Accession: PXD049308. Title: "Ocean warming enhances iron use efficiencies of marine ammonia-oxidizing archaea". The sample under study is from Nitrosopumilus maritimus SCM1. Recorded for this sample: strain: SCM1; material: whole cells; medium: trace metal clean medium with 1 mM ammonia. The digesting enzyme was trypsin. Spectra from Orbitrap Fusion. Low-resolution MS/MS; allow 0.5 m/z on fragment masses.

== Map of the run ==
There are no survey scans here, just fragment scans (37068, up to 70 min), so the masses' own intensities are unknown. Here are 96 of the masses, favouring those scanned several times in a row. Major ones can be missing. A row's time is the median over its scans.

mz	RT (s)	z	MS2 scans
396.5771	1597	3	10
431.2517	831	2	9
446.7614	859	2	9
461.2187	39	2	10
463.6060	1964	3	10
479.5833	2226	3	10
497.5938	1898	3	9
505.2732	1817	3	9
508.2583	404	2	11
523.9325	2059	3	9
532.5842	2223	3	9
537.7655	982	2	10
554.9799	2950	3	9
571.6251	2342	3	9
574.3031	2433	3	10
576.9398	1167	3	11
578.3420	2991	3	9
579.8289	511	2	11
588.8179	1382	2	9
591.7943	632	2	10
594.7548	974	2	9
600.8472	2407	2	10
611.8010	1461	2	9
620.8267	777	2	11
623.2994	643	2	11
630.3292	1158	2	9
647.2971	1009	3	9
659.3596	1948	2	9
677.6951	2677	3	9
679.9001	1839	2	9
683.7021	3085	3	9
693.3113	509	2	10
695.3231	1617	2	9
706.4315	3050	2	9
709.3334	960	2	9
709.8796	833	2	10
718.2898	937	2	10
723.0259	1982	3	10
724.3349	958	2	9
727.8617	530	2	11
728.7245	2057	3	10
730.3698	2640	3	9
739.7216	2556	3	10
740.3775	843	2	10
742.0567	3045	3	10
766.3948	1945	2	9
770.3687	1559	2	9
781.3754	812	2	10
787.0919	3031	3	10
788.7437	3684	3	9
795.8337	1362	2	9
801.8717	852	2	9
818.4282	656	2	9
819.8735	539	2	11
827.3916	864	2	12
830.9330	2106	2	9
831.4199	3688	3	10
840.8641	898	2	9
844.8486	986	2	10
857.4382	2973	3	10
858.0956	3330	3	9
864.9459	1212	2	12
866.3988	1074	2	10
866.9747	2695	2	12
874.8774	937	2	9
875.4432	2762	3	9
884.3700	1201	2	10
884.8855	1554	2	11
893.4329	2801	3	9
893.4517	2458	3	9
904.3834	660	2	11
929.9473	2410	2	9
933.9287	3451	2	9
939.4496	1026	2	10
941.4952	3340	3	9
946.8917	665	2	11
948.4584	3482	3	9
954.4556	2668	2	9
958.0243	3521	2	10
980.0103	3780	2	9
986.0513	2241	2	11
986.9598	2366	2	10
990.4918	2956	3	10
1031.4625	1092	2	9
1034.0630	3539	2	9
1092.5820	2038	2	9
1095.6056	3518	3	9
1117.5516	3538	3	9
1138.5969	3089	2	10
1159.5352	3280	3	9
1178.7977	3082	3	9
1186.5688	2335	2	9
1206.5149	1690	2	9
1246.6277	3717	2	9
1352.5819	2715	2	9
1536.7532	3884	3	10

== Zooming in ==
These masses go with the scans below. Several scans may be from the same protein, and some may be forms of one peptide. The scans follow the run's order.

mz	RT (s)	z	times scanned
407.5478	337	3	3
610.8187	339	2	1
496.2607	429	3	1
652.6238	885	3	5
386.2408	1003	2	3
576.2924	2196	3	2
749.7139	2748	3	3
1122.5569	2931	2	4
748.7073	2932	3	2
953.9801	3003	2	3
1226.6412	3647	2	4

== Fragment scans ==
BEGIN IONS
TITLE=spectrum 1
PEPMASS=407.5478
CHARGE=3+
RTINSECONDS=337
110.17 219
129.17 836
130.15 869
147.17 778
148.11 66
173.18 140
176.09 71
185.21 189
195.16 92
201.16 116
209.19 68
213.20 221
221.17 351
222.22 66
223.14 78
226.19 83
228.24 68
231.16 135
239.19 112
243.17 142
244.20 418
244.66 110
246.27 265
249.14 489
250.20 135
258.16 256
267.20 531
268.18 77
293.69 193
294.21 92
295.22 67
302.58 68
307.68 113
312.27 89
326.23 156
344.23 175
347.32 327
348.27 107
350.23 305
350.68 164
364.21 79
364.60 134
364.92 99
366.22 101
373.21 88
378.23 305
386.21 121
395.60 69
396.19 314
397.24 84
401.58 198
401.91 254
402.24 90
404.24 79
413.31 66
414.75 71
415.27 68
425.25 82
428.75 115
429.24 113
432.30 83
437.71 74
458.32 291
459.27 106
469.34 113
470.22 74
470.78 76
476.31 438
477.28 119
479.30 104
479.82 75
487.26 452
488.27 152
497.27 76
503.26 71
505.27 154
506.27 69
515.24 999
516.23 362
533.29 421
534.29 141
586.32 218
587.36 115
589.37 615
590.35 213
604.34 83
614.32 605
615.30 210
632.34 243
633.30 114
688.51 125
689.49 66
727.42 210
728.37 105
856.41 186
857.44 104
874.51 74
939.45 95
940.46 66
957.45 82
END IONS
Peptide call: EHEHVIETVK (confidence 99%)
From: Radical SAM domain protein (Nmar_1388, A9A3M2)
Explained peaks: 110.17 (imm. H) | 129.17 (y1-H2O) | 130.15 (y1-NH3) | 147.17 (y1) | 228.24 (y2-H2O) | 239.19 (a2) | 246.27 (y2) | 249.14 (b2-H2O or b6(3+)) | 267.20 (b2) | 347.32 (y3) | 373.21 (b6(2+)) | 378.23 (b3-H2O) | 396.19 (b3) | 397.24 (b3 iso1) | 401.91 (prec-H2O(3+)) | 413.31 (y7(2+)) | 437.71 (b7(2+)) | 458.32 (y4-H2O) | 476.31 (y4) | 477.28 (y4 iso1) | 479.30 (b8-H2O(2+)) | 505.27 (a4) | 515.24 (b4-H2O) | 516.23 (b4-H2O iso1) | 533.29 (b4) | 534.29 (b4 iso1) | 589.37 (y5) | 590.35 (y5 iso1) | 632.34 (b5) | 633.30 (b5 iso1) | 688.51 (y6) | 689.49 (y6 iso1) | 727.42 (b6-H2O) | 728.37 (b6-H2O iso1) | 856.41 (b7-H2O) | 857.44 (b7-H2O iso1) | 874.51 (b7)

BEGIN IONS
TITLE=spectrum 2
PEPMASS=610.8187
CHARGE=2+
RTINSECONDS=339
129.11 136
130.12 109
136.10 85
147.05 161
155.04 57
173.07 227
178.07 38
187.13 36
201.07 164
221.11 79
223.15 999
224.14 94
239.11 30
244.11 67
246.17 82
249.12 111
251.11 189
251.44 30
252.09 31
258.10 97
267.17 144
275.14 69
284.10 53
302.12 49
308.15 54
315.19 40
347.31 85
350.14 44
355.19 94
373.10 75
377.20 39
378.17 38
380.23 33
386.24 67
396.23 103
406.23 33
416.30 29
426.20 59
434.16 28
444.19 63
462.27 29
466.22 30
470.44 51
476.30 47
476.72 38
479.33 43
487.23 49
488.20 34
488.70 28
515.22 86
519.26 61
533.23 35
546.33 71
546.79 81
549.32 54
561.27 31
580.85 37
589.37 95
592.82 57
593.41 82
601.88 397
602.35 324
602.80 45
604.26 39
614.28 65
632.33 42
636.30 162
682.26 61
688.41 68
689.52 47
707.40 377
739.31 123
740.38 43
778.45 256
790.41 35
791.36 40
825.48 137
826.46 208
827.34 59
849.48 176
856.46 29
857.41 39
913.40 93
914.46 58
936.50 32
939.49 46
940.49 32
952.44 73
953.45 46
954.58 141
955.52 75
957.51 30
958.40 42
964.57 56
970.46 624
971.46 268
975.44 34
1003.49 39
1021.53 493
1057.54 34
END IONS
Same neutral mass as scan 1, at another charge and at about the same time. Shared peaks include that scan's b4, b5, y1, y2, y3, y4, y5 and y6.
Peptide call: EHEHVIETVK (confidence 99%)
From: Radical SAM domain protein (Nmar_1388, A9A3M2)
Explained peaks: 129.11 (y1-H2O) | 147.05 (y1) | 239.11 (a2) | 246.17 (y2) | 249.12 (b2-H2O) | 267.17 (b2) | 347.31 (y3) | 396.23 (b3) | 476.30 (y4) | 515.22 (b4-H2O) | 533.23 (b4) | 546.79 (y9(2+)) | 589.37 (y5) | 601.88 (prec-H2O(2+)) | 614.28 (b5-H2O) | 632.33 (b5) | 688.41 (y6) | 825.48 (y7) | 856.46 (b7-H2O) | 936.50 (y8-H2O) | 954.58 (y8) | 955.52 (y8 iso1) | 957.51 (b8-H2O) | 975.44 (b8)

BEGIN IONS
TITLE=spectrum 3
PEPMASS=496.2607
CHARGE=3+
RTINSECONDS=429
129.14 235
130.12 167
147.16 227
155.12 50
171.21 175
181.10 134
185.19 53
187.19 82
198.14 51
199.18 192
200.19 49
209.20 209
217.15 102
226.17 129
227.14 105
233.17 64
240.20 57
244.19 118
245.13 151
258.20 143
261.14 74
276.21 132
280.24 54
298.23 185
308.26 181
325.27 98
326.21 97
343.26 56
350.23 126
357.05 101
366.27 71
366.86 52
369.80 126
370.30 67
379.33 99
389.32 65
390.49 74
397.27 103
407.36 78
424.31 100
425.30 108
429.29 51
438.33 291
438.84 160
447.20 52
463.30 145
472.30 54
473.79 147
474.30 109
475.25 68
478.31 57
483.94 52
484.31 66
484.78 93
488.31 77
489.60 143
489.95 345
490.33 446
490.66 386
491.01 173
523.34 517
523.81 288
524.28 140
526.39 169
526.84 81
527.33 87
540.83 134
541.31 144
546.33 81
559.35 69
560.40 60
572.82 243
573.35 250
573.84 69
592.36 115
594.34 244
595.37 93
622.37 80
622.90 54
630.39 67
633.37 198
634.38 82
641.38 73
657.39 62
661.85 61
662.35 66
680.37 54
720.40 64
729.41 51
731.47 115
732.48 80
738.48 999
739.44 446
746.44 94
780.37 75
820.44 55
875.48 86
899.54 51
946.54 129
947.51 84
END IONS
Peptide call: QDVVVAHPDHIEK (confidence 99%)
From: Radical SAM domain protein (Nmar_1388, A9A3M2)
Explained peaks: 129.14 (y1-H2O) | 147.16 (y1) | 226.17 (b2-H2O) | 244.19 (b2) | 258.20 (y2-H2O) | 276.21 (y2) | 325.27 (b3-H2O) | 343.26 (b3) | 369.80 (y6(2+)) | 389.32 (y3) | 425.30 (b4-NH3) | 438.33 (y7(2+)) | 473.79 (y8(2+)) | 490.33 (prec-H2O(3+)) | 523.34 (y9(2+)) | 526.39 (y4) | 541.31 (b5) | 572.82 (y10(2+)) | 622.37 (y11(2+)) | 641.38 (y5) | 738.48 (y6) | 739.44 (y6 iso1) | 875.48 (y7) | 946.54 (y8) | 947.51 (y8 iso1)

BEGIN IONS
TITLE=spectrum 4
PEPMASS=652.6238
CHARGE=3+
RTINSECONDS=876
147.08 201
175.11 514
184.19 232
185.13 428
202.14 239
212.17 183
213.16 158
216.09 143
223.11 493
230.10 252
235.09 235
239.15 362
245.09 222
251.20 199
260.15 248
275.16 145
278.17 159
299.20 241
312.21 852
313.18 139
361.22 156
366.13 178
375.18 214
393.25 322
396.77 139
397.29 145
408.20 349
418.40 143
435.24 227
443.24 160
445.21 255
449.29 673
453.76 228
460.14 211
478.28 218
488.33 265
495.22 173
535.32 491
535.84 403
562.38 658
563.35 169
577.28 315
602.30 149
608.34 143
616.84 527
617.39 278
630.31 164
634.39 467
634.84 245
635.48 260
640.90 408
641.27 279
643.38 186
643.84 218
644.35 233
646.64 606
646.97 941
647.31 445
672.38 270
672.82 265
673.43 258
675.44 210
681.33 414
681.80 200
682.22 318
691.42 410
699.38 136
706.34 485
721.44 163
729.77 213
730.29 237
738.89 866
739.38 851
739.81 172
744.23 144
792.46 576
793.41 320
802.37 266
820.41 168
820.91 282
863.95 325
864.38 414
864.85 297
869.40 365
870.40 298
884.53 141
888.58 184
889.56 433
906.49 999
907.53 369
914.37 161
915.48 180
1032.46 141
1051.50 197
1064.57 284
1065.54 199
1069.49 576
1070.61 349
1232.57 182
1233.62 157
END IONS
Peptide call: QTSYDEYYNTELHHR (confidence 99%)
From: Radical SAM domain protein (Nmar_1388, A9A3M2)
Explained peaks: 175.11 (y1) | 202.14 (a2) | 212.17 (b2-H2O) | 230.10 (b2) | 299.20 (b3-H2O) | 312.21 (y2) | 396.77 (y6(2+)) | 435.24 (b7-H2O(2+)) | 449.29 (y3) | 453.76 (y7(2+)) | 535.32 (y8(2+)) | 562.38 (y4) | 563.35 (y4 iso1) | 577.28 (b5-H2O) | 616.84 (y9(2+)) | 646.97 (prec-H2O(3+)) | 681.33 (y10(2+)) | 691.42 (y5) | 706.34 (b6-H2O) | 738.89 (y11(2+)) | 792.46 (y6) | 793.41 (y6 iso1) | 820.41 (y12(2+)) | 863.95 (y13(2+)) | 906.49 (y7) | 907.53 (y7 iso1) | 914.37 (y14(2+)) | 1032.46 (b8-H2O) | 1069.49 (y8) | 1070.61 (y8 iso1) | 1232.57 (y9) | 1233.62 (y9 iso1)

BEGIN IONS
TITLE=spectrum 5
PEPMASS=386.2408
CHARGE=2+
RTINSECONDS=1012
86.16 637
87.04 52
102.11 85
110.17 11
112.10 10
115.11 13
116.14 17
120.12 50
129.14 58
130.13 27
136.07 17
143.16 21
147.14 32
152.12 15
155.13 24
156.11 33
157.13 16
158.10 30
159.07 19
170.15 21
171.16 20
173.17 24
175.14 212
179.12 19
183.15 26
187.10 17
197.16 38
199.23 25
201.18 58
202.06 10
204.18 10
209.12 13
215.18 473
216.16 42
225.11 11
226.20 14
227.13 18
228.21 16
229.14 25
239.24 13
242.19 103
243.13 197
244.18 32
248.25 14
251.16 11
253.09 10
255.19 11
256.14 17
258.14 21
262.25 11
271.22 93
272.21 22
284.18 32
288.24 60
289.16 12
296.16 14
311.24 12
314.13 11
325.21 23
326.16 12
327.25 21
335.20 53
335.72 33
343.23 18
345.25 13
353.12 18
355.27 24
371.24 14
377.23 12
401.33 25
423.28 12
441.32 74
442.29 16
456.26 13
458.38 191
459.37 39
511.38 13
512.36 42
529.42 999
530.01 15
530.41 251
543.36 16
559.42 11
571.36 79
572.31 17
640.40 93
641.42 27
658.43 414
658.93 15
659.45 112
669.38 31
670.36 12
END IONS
Peptide call: LEAGLLR (confidence 99%)
From: Radical SAM domain protein (Nmar_1388, A9A3M2)
Explained peaks: 158.10 (y1-NH3) | 175.14 (y1) | 215.18 (a2) | 243.13 (b2) | 271.22 (y2-NH3) | 288.24 (y2) | 401.33 (y3) | 441.32 (y4-NH3) | 442.29 (y4-NH3 iso1) | 458.38 (y4) | 459.37 (y4 iso1) | 512.36 (y5-NH3) | 529.42 (y5) | 640.40 (y6-H2O) | 658.43 (y6)

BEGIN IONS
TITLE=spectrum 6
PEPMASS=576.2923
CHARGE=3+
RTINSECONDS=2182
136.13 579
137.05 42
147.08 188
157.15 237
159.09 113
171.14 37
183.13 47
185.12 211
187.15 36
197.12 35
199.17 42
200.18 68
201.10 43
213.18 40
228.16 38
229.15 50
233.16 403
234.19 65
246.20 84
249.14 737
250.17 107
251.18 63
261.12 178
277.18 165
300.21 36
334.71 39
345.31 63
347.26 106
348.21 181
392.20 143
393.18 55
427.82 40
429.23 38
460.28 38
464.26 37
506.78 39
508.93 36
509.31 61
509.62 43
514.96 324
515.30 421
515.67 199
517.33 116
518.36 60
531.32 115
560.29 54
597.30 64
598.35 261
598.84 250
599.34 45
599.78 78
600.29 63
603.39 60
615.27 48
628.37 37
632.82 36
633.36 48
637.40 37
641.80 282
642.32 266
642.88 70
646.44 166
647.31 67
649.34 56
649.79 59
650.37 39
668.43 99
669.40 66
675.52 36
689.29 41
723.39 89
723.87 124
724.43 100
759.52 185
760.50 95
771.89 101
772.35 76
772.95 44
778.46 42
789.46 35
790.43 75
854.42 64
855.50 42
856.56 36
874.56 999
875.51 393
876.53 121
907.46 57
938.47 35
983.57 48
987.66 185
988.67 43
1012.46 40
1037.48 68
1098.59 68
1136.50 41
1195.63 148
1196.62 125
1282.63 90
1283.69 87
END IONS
Peptide call: LAPYSPDEWHWVVK (confidence 99%)
From: Radical SAM domain protein (Nmar_1388, A9A3M2)
Explained peaks: 136.13 (imm. Y) | 147.08 (y1) | 157.15 (a2) | 159.09 (imm. W) | 185.12 (b2) | 228.16 (y2-H2O) | 229.15 (y2-NH3) | 246.20 (y2) | 345.31 (y3) | 515.30 (y12(3+)) | 531.32 (y4) | 598.35 (y9(2+)) | 641.80 (y10(2+)) | 668.43 (y5) | 723.39 (y11(2+)) | 771.89 (y12(2+)) | 854.42 (y6) | 855.50 (y6 iso1) | 983.57 (y7) | 1098.59 (y8) | 1195.63 (y9) | 1282.63 (y10) | 1283.69 (y10 iso1)

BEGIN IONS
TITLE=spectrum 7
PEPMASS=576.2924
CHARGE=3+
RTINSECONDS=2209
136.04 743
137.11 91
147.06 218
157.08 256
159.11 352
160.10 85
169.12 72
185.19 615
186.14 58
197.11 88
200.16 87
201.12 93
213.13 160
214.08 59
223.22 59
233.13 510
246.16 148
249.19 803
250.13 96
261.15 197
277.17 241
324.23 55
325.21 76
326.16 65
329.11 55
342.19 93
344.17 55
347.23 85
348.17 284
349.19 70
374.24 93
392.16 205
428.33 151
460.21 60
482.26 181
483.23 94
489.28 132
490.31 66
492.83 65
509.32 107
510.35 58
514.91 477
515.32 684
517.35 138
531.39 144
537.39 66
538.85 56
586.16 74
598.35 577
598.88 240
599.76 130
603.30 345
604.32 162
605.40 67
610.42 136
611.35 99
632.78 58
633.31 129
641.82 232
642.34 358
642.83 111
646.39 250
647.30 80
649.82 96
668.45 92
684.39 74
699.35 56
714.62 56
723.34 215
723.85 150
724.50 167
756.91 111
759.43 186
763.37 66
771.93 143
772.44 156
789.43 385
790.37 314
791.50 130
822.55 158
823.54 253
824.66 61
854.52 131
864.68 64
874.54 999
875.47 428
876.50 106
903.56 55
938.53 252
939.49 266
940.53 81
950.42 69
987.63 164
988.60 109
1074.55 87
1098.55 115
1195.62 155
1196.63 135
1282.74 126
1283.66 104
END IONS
Same precursor as scan 6 and at about the same time. Recurring here: that scan's y8, y9, y9(2+), y10, y10(2+), y11(2+), y12(2+) and y12(3+).
Peptide call: LAPYSPDEWHWVVK (confidence 99%)
From: Radical SAM domain protein (Nmar_1388, A9A3M2)
Explained peaks: 136.04 (imm. Y) | 147.06 (y1) | 157.08 (a2) | 159.11 (imm. W) | 185.19 (b2) | 246.16 (y2) | 515.32 (y12(3+)) | 531.39 (y4) | 538.85 (y13(3+)) | 598.35 (y9(2+)) | 632.78 (y10-H2O(2+)) | 641.82 (y10(2+)) | 668.45 (y5) | 723.34 (y11(2+)) | 771.93 (y12(2+)) | 854.52 (y6) | 1098.55 (y8) | 1195.62 (y9) | 1282.74 (y10) | 1283.66 (y10 iso1)

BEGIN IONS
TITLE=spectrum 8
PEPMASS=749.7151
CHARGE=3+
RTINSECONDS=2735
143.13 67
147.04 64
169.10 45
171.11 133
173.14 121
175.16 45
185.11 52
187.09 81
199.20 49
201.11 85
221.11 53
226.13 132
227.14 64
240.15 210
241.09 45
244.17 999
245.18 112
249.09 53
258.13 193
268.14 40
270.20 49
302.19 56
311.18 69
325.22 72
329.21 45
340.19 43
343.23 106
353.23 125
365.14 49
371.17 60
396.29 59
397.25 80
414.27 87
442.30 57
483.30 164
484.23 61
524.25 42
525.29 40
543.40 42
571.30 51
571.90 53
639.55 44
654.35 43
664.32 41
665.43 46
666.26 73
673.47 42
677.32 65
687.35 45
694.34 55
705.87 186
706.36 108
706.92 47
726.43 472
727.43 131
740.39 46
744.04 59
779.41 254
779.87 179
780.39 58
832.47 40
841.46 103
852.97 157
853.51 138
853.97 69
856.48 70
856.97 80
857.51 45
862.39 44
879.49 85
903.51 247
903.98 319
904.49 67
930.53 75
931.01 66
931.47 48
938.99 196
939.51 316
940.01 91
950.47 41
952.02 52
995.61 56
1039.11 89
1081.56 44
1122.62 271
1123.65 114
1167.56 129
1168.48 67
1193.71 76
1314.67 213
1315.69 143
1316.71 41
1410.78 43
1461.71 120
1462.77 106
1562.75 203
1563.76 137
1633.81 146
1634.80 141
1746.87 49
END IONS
Peptide call: GLSLATFFGC[Carbamidomethyl]APAIDPNRDPK (confidence 99%)
From: Radical SAM domain protein (Nmar_1388, A9A3M2)
Explained peaks: 143.13 (a2) | 147.04 (y1) | 171.11 (b2) | 226.13 (y2-H2O) | 240.15 (b3-H2O) | 244.17 (y2) | 258.13 (b3) | 343.23 (a4) | 353.23 (b4-H2O) | 371.17 (b4) | 414.27 (a5) | 442.30 (b5) | 543.40 (b6) | 677.32 (y12(2+)) | 705.87 (y13(2+)) | 726.43 (y6) | 727.43 (y6 iso1) | 779.41 (y14(2+)) | 841.46 (y7) | 852.97 (y15(2+)) | 903.51 (y16(2+)) | 938.99 (y17(2+)) | 995.61 (y18(2+)) | 1039.11 (y19(2+)) | 1122.62 (y10) | 1123.65 (y10 iso1) | 1193.71 (y11) | 1410.78 (y13)

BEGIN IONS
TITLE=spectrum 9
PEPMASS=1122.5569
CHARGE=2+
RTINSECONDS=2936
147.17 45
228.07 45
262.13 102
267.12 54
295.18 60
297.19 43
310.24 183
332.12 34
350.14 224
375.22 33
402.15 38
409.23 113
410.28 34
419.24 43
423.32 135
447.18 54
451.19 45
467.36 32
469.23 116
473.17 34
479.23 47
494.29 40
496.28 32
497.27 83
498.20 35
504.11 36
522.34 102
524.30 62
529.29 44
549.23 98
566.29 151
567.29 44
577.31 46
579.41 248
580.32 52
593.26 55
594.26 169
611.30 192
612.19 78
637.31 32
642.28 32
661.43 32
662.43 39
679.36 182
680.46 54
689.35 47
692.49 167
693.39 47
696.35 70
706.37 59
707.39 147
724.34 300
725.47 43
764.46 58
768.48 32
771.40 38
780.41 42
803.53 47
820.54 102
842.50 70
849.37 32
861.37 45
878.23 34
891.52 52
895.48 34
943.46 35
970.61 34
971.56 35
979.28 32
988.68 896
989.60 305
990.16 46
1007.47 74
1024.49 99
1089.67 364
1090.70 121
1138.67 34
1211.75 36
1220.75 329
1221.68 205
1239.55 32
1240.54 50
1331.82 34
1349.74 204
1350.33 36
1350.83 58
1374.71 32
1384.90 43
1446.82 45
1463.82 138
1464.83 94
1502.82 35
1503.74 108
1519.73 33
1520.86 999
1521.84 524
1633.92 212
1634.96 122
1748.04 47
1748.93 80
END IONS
Peptide call: SDFFNIGNEMTPAQLGVLYK (confidence 99%)
From: Radical SAM domain protein (Nmar_1388, A9A3M2)
Explained peaks: 147.17 (y1) | 310.24 (y2) | 332.12 (b3-H2O) | 350.14 (b3) | 423.32 (y3) | 469.23 (a4) | 479.23 (b4-H2O) | 497.27 (b4) | 498.20 (b4 iso1) | 522.34 (y4) | 579.41 (y5) | 580.32 (y5 iso1) | 593.26 (b5-H2O) | 594.26 (b5-NH3) | 611.30 (b5) | 612.19 (b5 iso1) | 692.49 (y6) | 693.39 (y6 iso1) | 696.35 (a6) | 706.37 (b6-H2O) | 707.39 (b6-NH3) | 724.34 (b6) | 725.47 (b6 iso1) | 764.46 (b7-NH3) | 803.53 (y7-NH3) | 820.54 (y7) | 891.52 (y8) | 895.48 (b8) | 970.61 (y9-H2O) | 971.56 (y9-NH3) | 988.68 (y9) | 989.60 (y9 iso1) | 1007.47 (b9-NH3) | 1024.49 (b9) | 1089.67 (y10) | 1090.70 (y10 iso1) | 1220.75 (y11) | 1221.68 (y11 iso1) | 1239.55 (b11-NH3) | 1331.82 (y12-H2O) | 1349.74 (y12) | 1446.82 (y13-NH3) | 1463.82 (y13) | 1464.83 (y13 iso1) | 1502.82 (y14-H2O) | 1503.74 (y14-NH3) | 1520.86 (y14) | 1521.84 (y14 iso1) | 1633.92 (y15) | 1634.96 (y15 iso1) | 1748.04 (y16)

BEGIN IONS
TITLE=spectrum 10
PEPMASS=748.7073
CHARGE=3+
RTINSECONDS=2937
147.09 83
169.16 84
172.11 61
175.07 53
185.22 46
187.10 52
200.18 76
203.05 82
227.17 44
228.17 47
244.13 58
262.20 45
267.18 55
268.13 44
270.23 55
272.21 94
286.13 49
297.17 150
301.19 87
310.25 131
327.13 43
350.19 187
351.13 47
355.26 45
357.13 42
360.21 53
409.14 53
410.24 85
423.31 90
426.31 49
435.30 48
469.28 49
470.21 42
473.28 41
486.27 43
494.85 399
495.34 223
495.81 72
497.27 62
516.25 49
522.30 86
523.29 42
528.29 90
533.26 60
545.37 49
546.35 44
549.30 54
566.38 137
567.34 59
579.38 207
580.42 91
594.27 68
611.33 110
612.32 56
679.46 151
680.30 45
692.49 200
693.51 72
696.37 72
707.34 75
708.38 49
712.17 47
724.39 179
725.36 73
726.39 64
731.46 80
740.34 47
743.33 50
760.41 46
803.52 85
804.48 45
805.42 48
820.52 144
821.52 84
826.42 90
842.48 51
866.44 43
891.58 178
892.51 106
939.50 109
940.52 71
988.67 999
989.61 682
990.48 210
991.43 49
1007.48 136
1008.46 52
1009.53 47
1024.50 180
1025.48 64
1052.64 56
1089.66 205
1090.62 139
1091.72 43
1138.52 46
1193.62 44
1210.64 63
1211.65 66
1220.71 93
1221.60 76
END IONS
Same neutral mass as scan 9, at another charge and at about the same time. Recurring here: scan 9's y4, y5, y6, y7, y8, y9, y10 and y11.
Peptide call: SDFFNIGNEMTPAQLGVLYK (confidence 99%)
From: Radical SAM domain protein (Nmar_1388, A9A3M2)
Explained peaks: 147.09 (y1) | 203.05 (b2) | 310.25 (y2) | 350.19 (b3) | 351.13 (b3 iso1) | 423.31 (y3) | 494.85 (y9(2+)) | 497.27 (b4) | 522.30 (y4) | 545.37 (y10(2+)) | 579.38 (y5) | 580.42 (y5 iso1) | 594.27 (b5-NH3) | 611.33 (b5) | 612.32 (b5 iso1) | 692.49 (y6) | 693.51 (y6 iso1) | 707.34 (b6-NH3) | 724.39 (b6) | 725.36 (b6 iso1) | 803.52 (y7-NH3) | 804.48 (y7-NH3 iso1) | 820.52 (y7) | 821.52 (y7 iso1) | 891.58 (y8) | 892.51 (y8 iso1) | 988.67 (y9) | 989.61 (y9 iso1) | 1007.48 (b9-NH3) | 1008.46 (b9-NH3 iso1) | 1024.50 (b9) | 1025.48 (b9 iso1) | 1089.66 (y10) | 1090.62 (y10 iso1) | 1220.71 (y11) | 1221.60 (y11 iso1)

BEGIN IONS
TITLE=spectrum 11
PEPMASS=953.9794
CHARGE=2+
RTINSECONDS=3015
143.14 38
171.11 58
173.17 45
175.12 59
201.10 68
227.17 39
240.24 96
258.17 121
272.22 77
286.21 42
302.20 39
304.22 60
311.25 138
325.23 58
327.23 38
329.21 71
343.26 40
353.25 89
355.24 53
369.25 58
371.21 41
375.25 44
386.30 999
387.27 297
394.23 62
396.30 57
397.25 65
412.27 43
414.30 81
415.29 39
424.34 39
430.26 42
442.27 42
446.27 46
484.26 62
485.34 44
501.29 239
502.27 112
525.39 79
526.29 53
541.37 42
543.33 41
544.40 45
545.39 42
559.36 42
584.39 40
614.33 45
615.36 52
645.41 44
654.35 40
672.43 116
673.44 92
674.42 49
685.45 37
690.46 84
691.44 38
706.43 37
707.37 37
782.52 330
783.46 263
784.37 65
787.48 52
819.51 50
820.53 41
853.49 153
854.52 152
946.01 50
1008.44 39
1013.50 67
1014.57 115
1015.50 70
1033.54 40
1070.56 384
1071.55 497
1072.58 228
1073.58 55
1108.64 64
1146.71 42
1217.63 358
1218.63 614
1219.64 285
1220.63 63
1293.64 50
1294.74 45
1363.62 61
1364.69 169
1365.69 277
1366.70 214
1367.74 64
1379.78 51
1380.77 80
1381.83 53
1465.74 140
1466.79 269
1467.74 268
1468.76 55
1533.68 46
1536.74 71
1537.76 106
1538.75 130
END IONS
Compared with scan 8, this peptide measures about 340.18 Da lighter. Recurring here: that scan's b2, b3, b4, b5 and b6. Moved by the same mass: that scan's y6 to 386.30 (y3 here), y7 to 501.29 (y4 here), y10 to 782.52 (y7 here), y11 to 853.49 (y8 here), y13 to 1070.56 (y10 here).
Peptide call: GLSLATFFGC[Carbamidomethyl]APAIDPNR (confidence 99%)
From: Radical SAM domain protein (Nmar_1388, A9A3M2)
Explained peaks: 143.14 (a2) | 171.11 (b2) | 175.12 (y1) | 240.24 (b3-H2O) | 258.17 (b3) | 272.22 (y2-NH3) | 343.26 (a4) | 353.25 (b4-H2O) | 369.25 (y3-NH3) | 371.21 (b4) | 386.30 (y3) | 387.27 (y3 iso1) | 414.30 (a5) | 424.34 (b5-H2O) | 442.27 (b5) | 484.26 (y4-NH3) | 501.29 (y4) | 525.39 (b6-H2O) | 543.33 (b6) | 614.33 (y5) | 672.43 (b7-H2O) | 685.45 (y6) | 690.46 (b7) | 691.44 (b7 iso1) | 782.52 (y7) | 819.51 (b8-H2O) | 853.49 (y8) | 1013.50 (y9) | 1070.56 (y10) | 1217.63 (y11) | 1293.64 (b13) | 1294.74 (b13 iso1) | 1364.69 (y12) | 1465.74 (y13) | 1536.74 (y14)

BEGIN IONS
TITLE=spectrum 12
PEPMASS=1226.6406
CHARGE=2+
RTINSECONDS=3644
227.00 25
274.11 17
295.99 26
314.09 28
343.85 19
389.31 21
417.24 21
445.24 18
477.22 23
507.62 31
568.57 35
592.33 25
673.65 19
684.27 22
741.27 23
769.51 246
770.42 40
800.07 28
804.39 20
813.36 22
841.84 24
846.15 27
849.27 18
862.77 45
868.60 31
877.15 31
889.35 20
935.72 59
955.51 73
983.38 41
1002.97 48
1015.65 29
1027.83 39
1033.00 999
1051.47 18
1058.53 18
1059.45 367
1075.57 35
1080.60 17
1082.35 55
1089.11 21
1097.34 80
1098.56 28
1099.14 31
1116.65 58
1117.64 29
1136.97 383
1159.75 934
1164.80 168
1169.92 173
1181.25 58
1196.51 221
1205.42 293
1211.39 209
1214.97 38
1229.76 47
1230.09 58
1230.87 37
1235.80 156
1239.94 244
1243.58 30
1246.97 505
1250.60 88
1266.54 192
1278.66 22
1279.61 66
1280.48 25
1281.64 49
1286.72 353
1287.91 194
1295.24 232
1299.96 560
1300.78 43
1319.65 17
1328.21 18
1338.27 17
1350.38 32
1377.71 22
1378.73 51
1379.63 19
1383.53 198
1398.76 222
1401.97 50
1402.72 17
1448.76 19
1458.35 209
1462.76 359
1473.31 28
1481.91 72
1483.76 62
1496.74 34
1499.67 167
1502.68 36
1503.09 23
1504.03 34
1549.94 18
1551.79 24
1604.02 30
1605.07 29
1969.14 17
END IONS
Peptide call: EQPESMFTTTALTFVPIGLLEK (confidence 99%)
From: Radical SAM domain protein (Nmar_1388, A9A3M2)
Explained peaks: 389.31 (y3) | 684.27 (b6-H2O) | 769.51 (y7) | 770.42 (y7 iso1) | 849.27 (b7) | 868.60 (y8) | 1015.65 (y9) | 1051.47 (b9) | 1116.65 (y10) | 1117.64 (y10 iso1) | 1205.42 (b11-H2O) | 1229.76 (y11) | 1319.65 (b12-NH3) | 1401.97 (y13) | 1604.02 (y15) | 1605.07 (y15 iso1)

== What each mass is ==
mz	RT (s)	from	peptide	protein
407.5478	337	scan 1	EHEHVIETVK	Radical SAM domain protein (A9A3M2)
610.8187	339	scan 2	EHEHVIETVK	Radical SAM domain protein (A9A3M2)
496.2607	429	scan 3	QDVVVAHPDHIEK	Radical SAM domain protein (A9A3M2)
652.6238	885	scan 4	QTSYDEYYNTELHHR	Radical SAM domain protein (A9A3M2)
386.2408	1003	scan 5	LEAGLLR	Radical SAM domain protein (A9A3M2)
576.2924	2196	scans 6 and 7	LAPYSPDEWHWVVK	Radical SAM domain protein (A9A3M2)
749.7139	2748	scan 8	GLSLATFFGC[Carbamidomethyl]APAIDPNRDPK	Radical SAM domain protein (A9A3M2)
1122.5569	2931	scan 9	SDFFNIGNEMTPAQLGVLYK	Radical SAM domain protein (A9A3M2)
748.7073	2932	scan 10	SDFFNIGNEMTPAQLGVLYK	Radical SAM domain protein (A9A3M2)
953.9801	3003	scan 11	GLSLATFFGC[Carbamidomethyl]APAIDPNR	Radical SAM domain protein (A9A3M2)
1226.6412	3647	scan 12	EQPESMFTTTALTFVPIGLLEK	Radical SAM domain protein (A9A3M2)

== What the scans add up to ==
- Scans 1, 2, 3, 4, 5, 6, 7, 8, 9, 10, 11 and 12: 9 peptides of Radical SAM domain protein (Nmar_1388, A9A3M2). These scans cover residues 20-40, 81-87, 93-105, 137-151, 412-425, 468-509 and 561-570 of its 574 residues.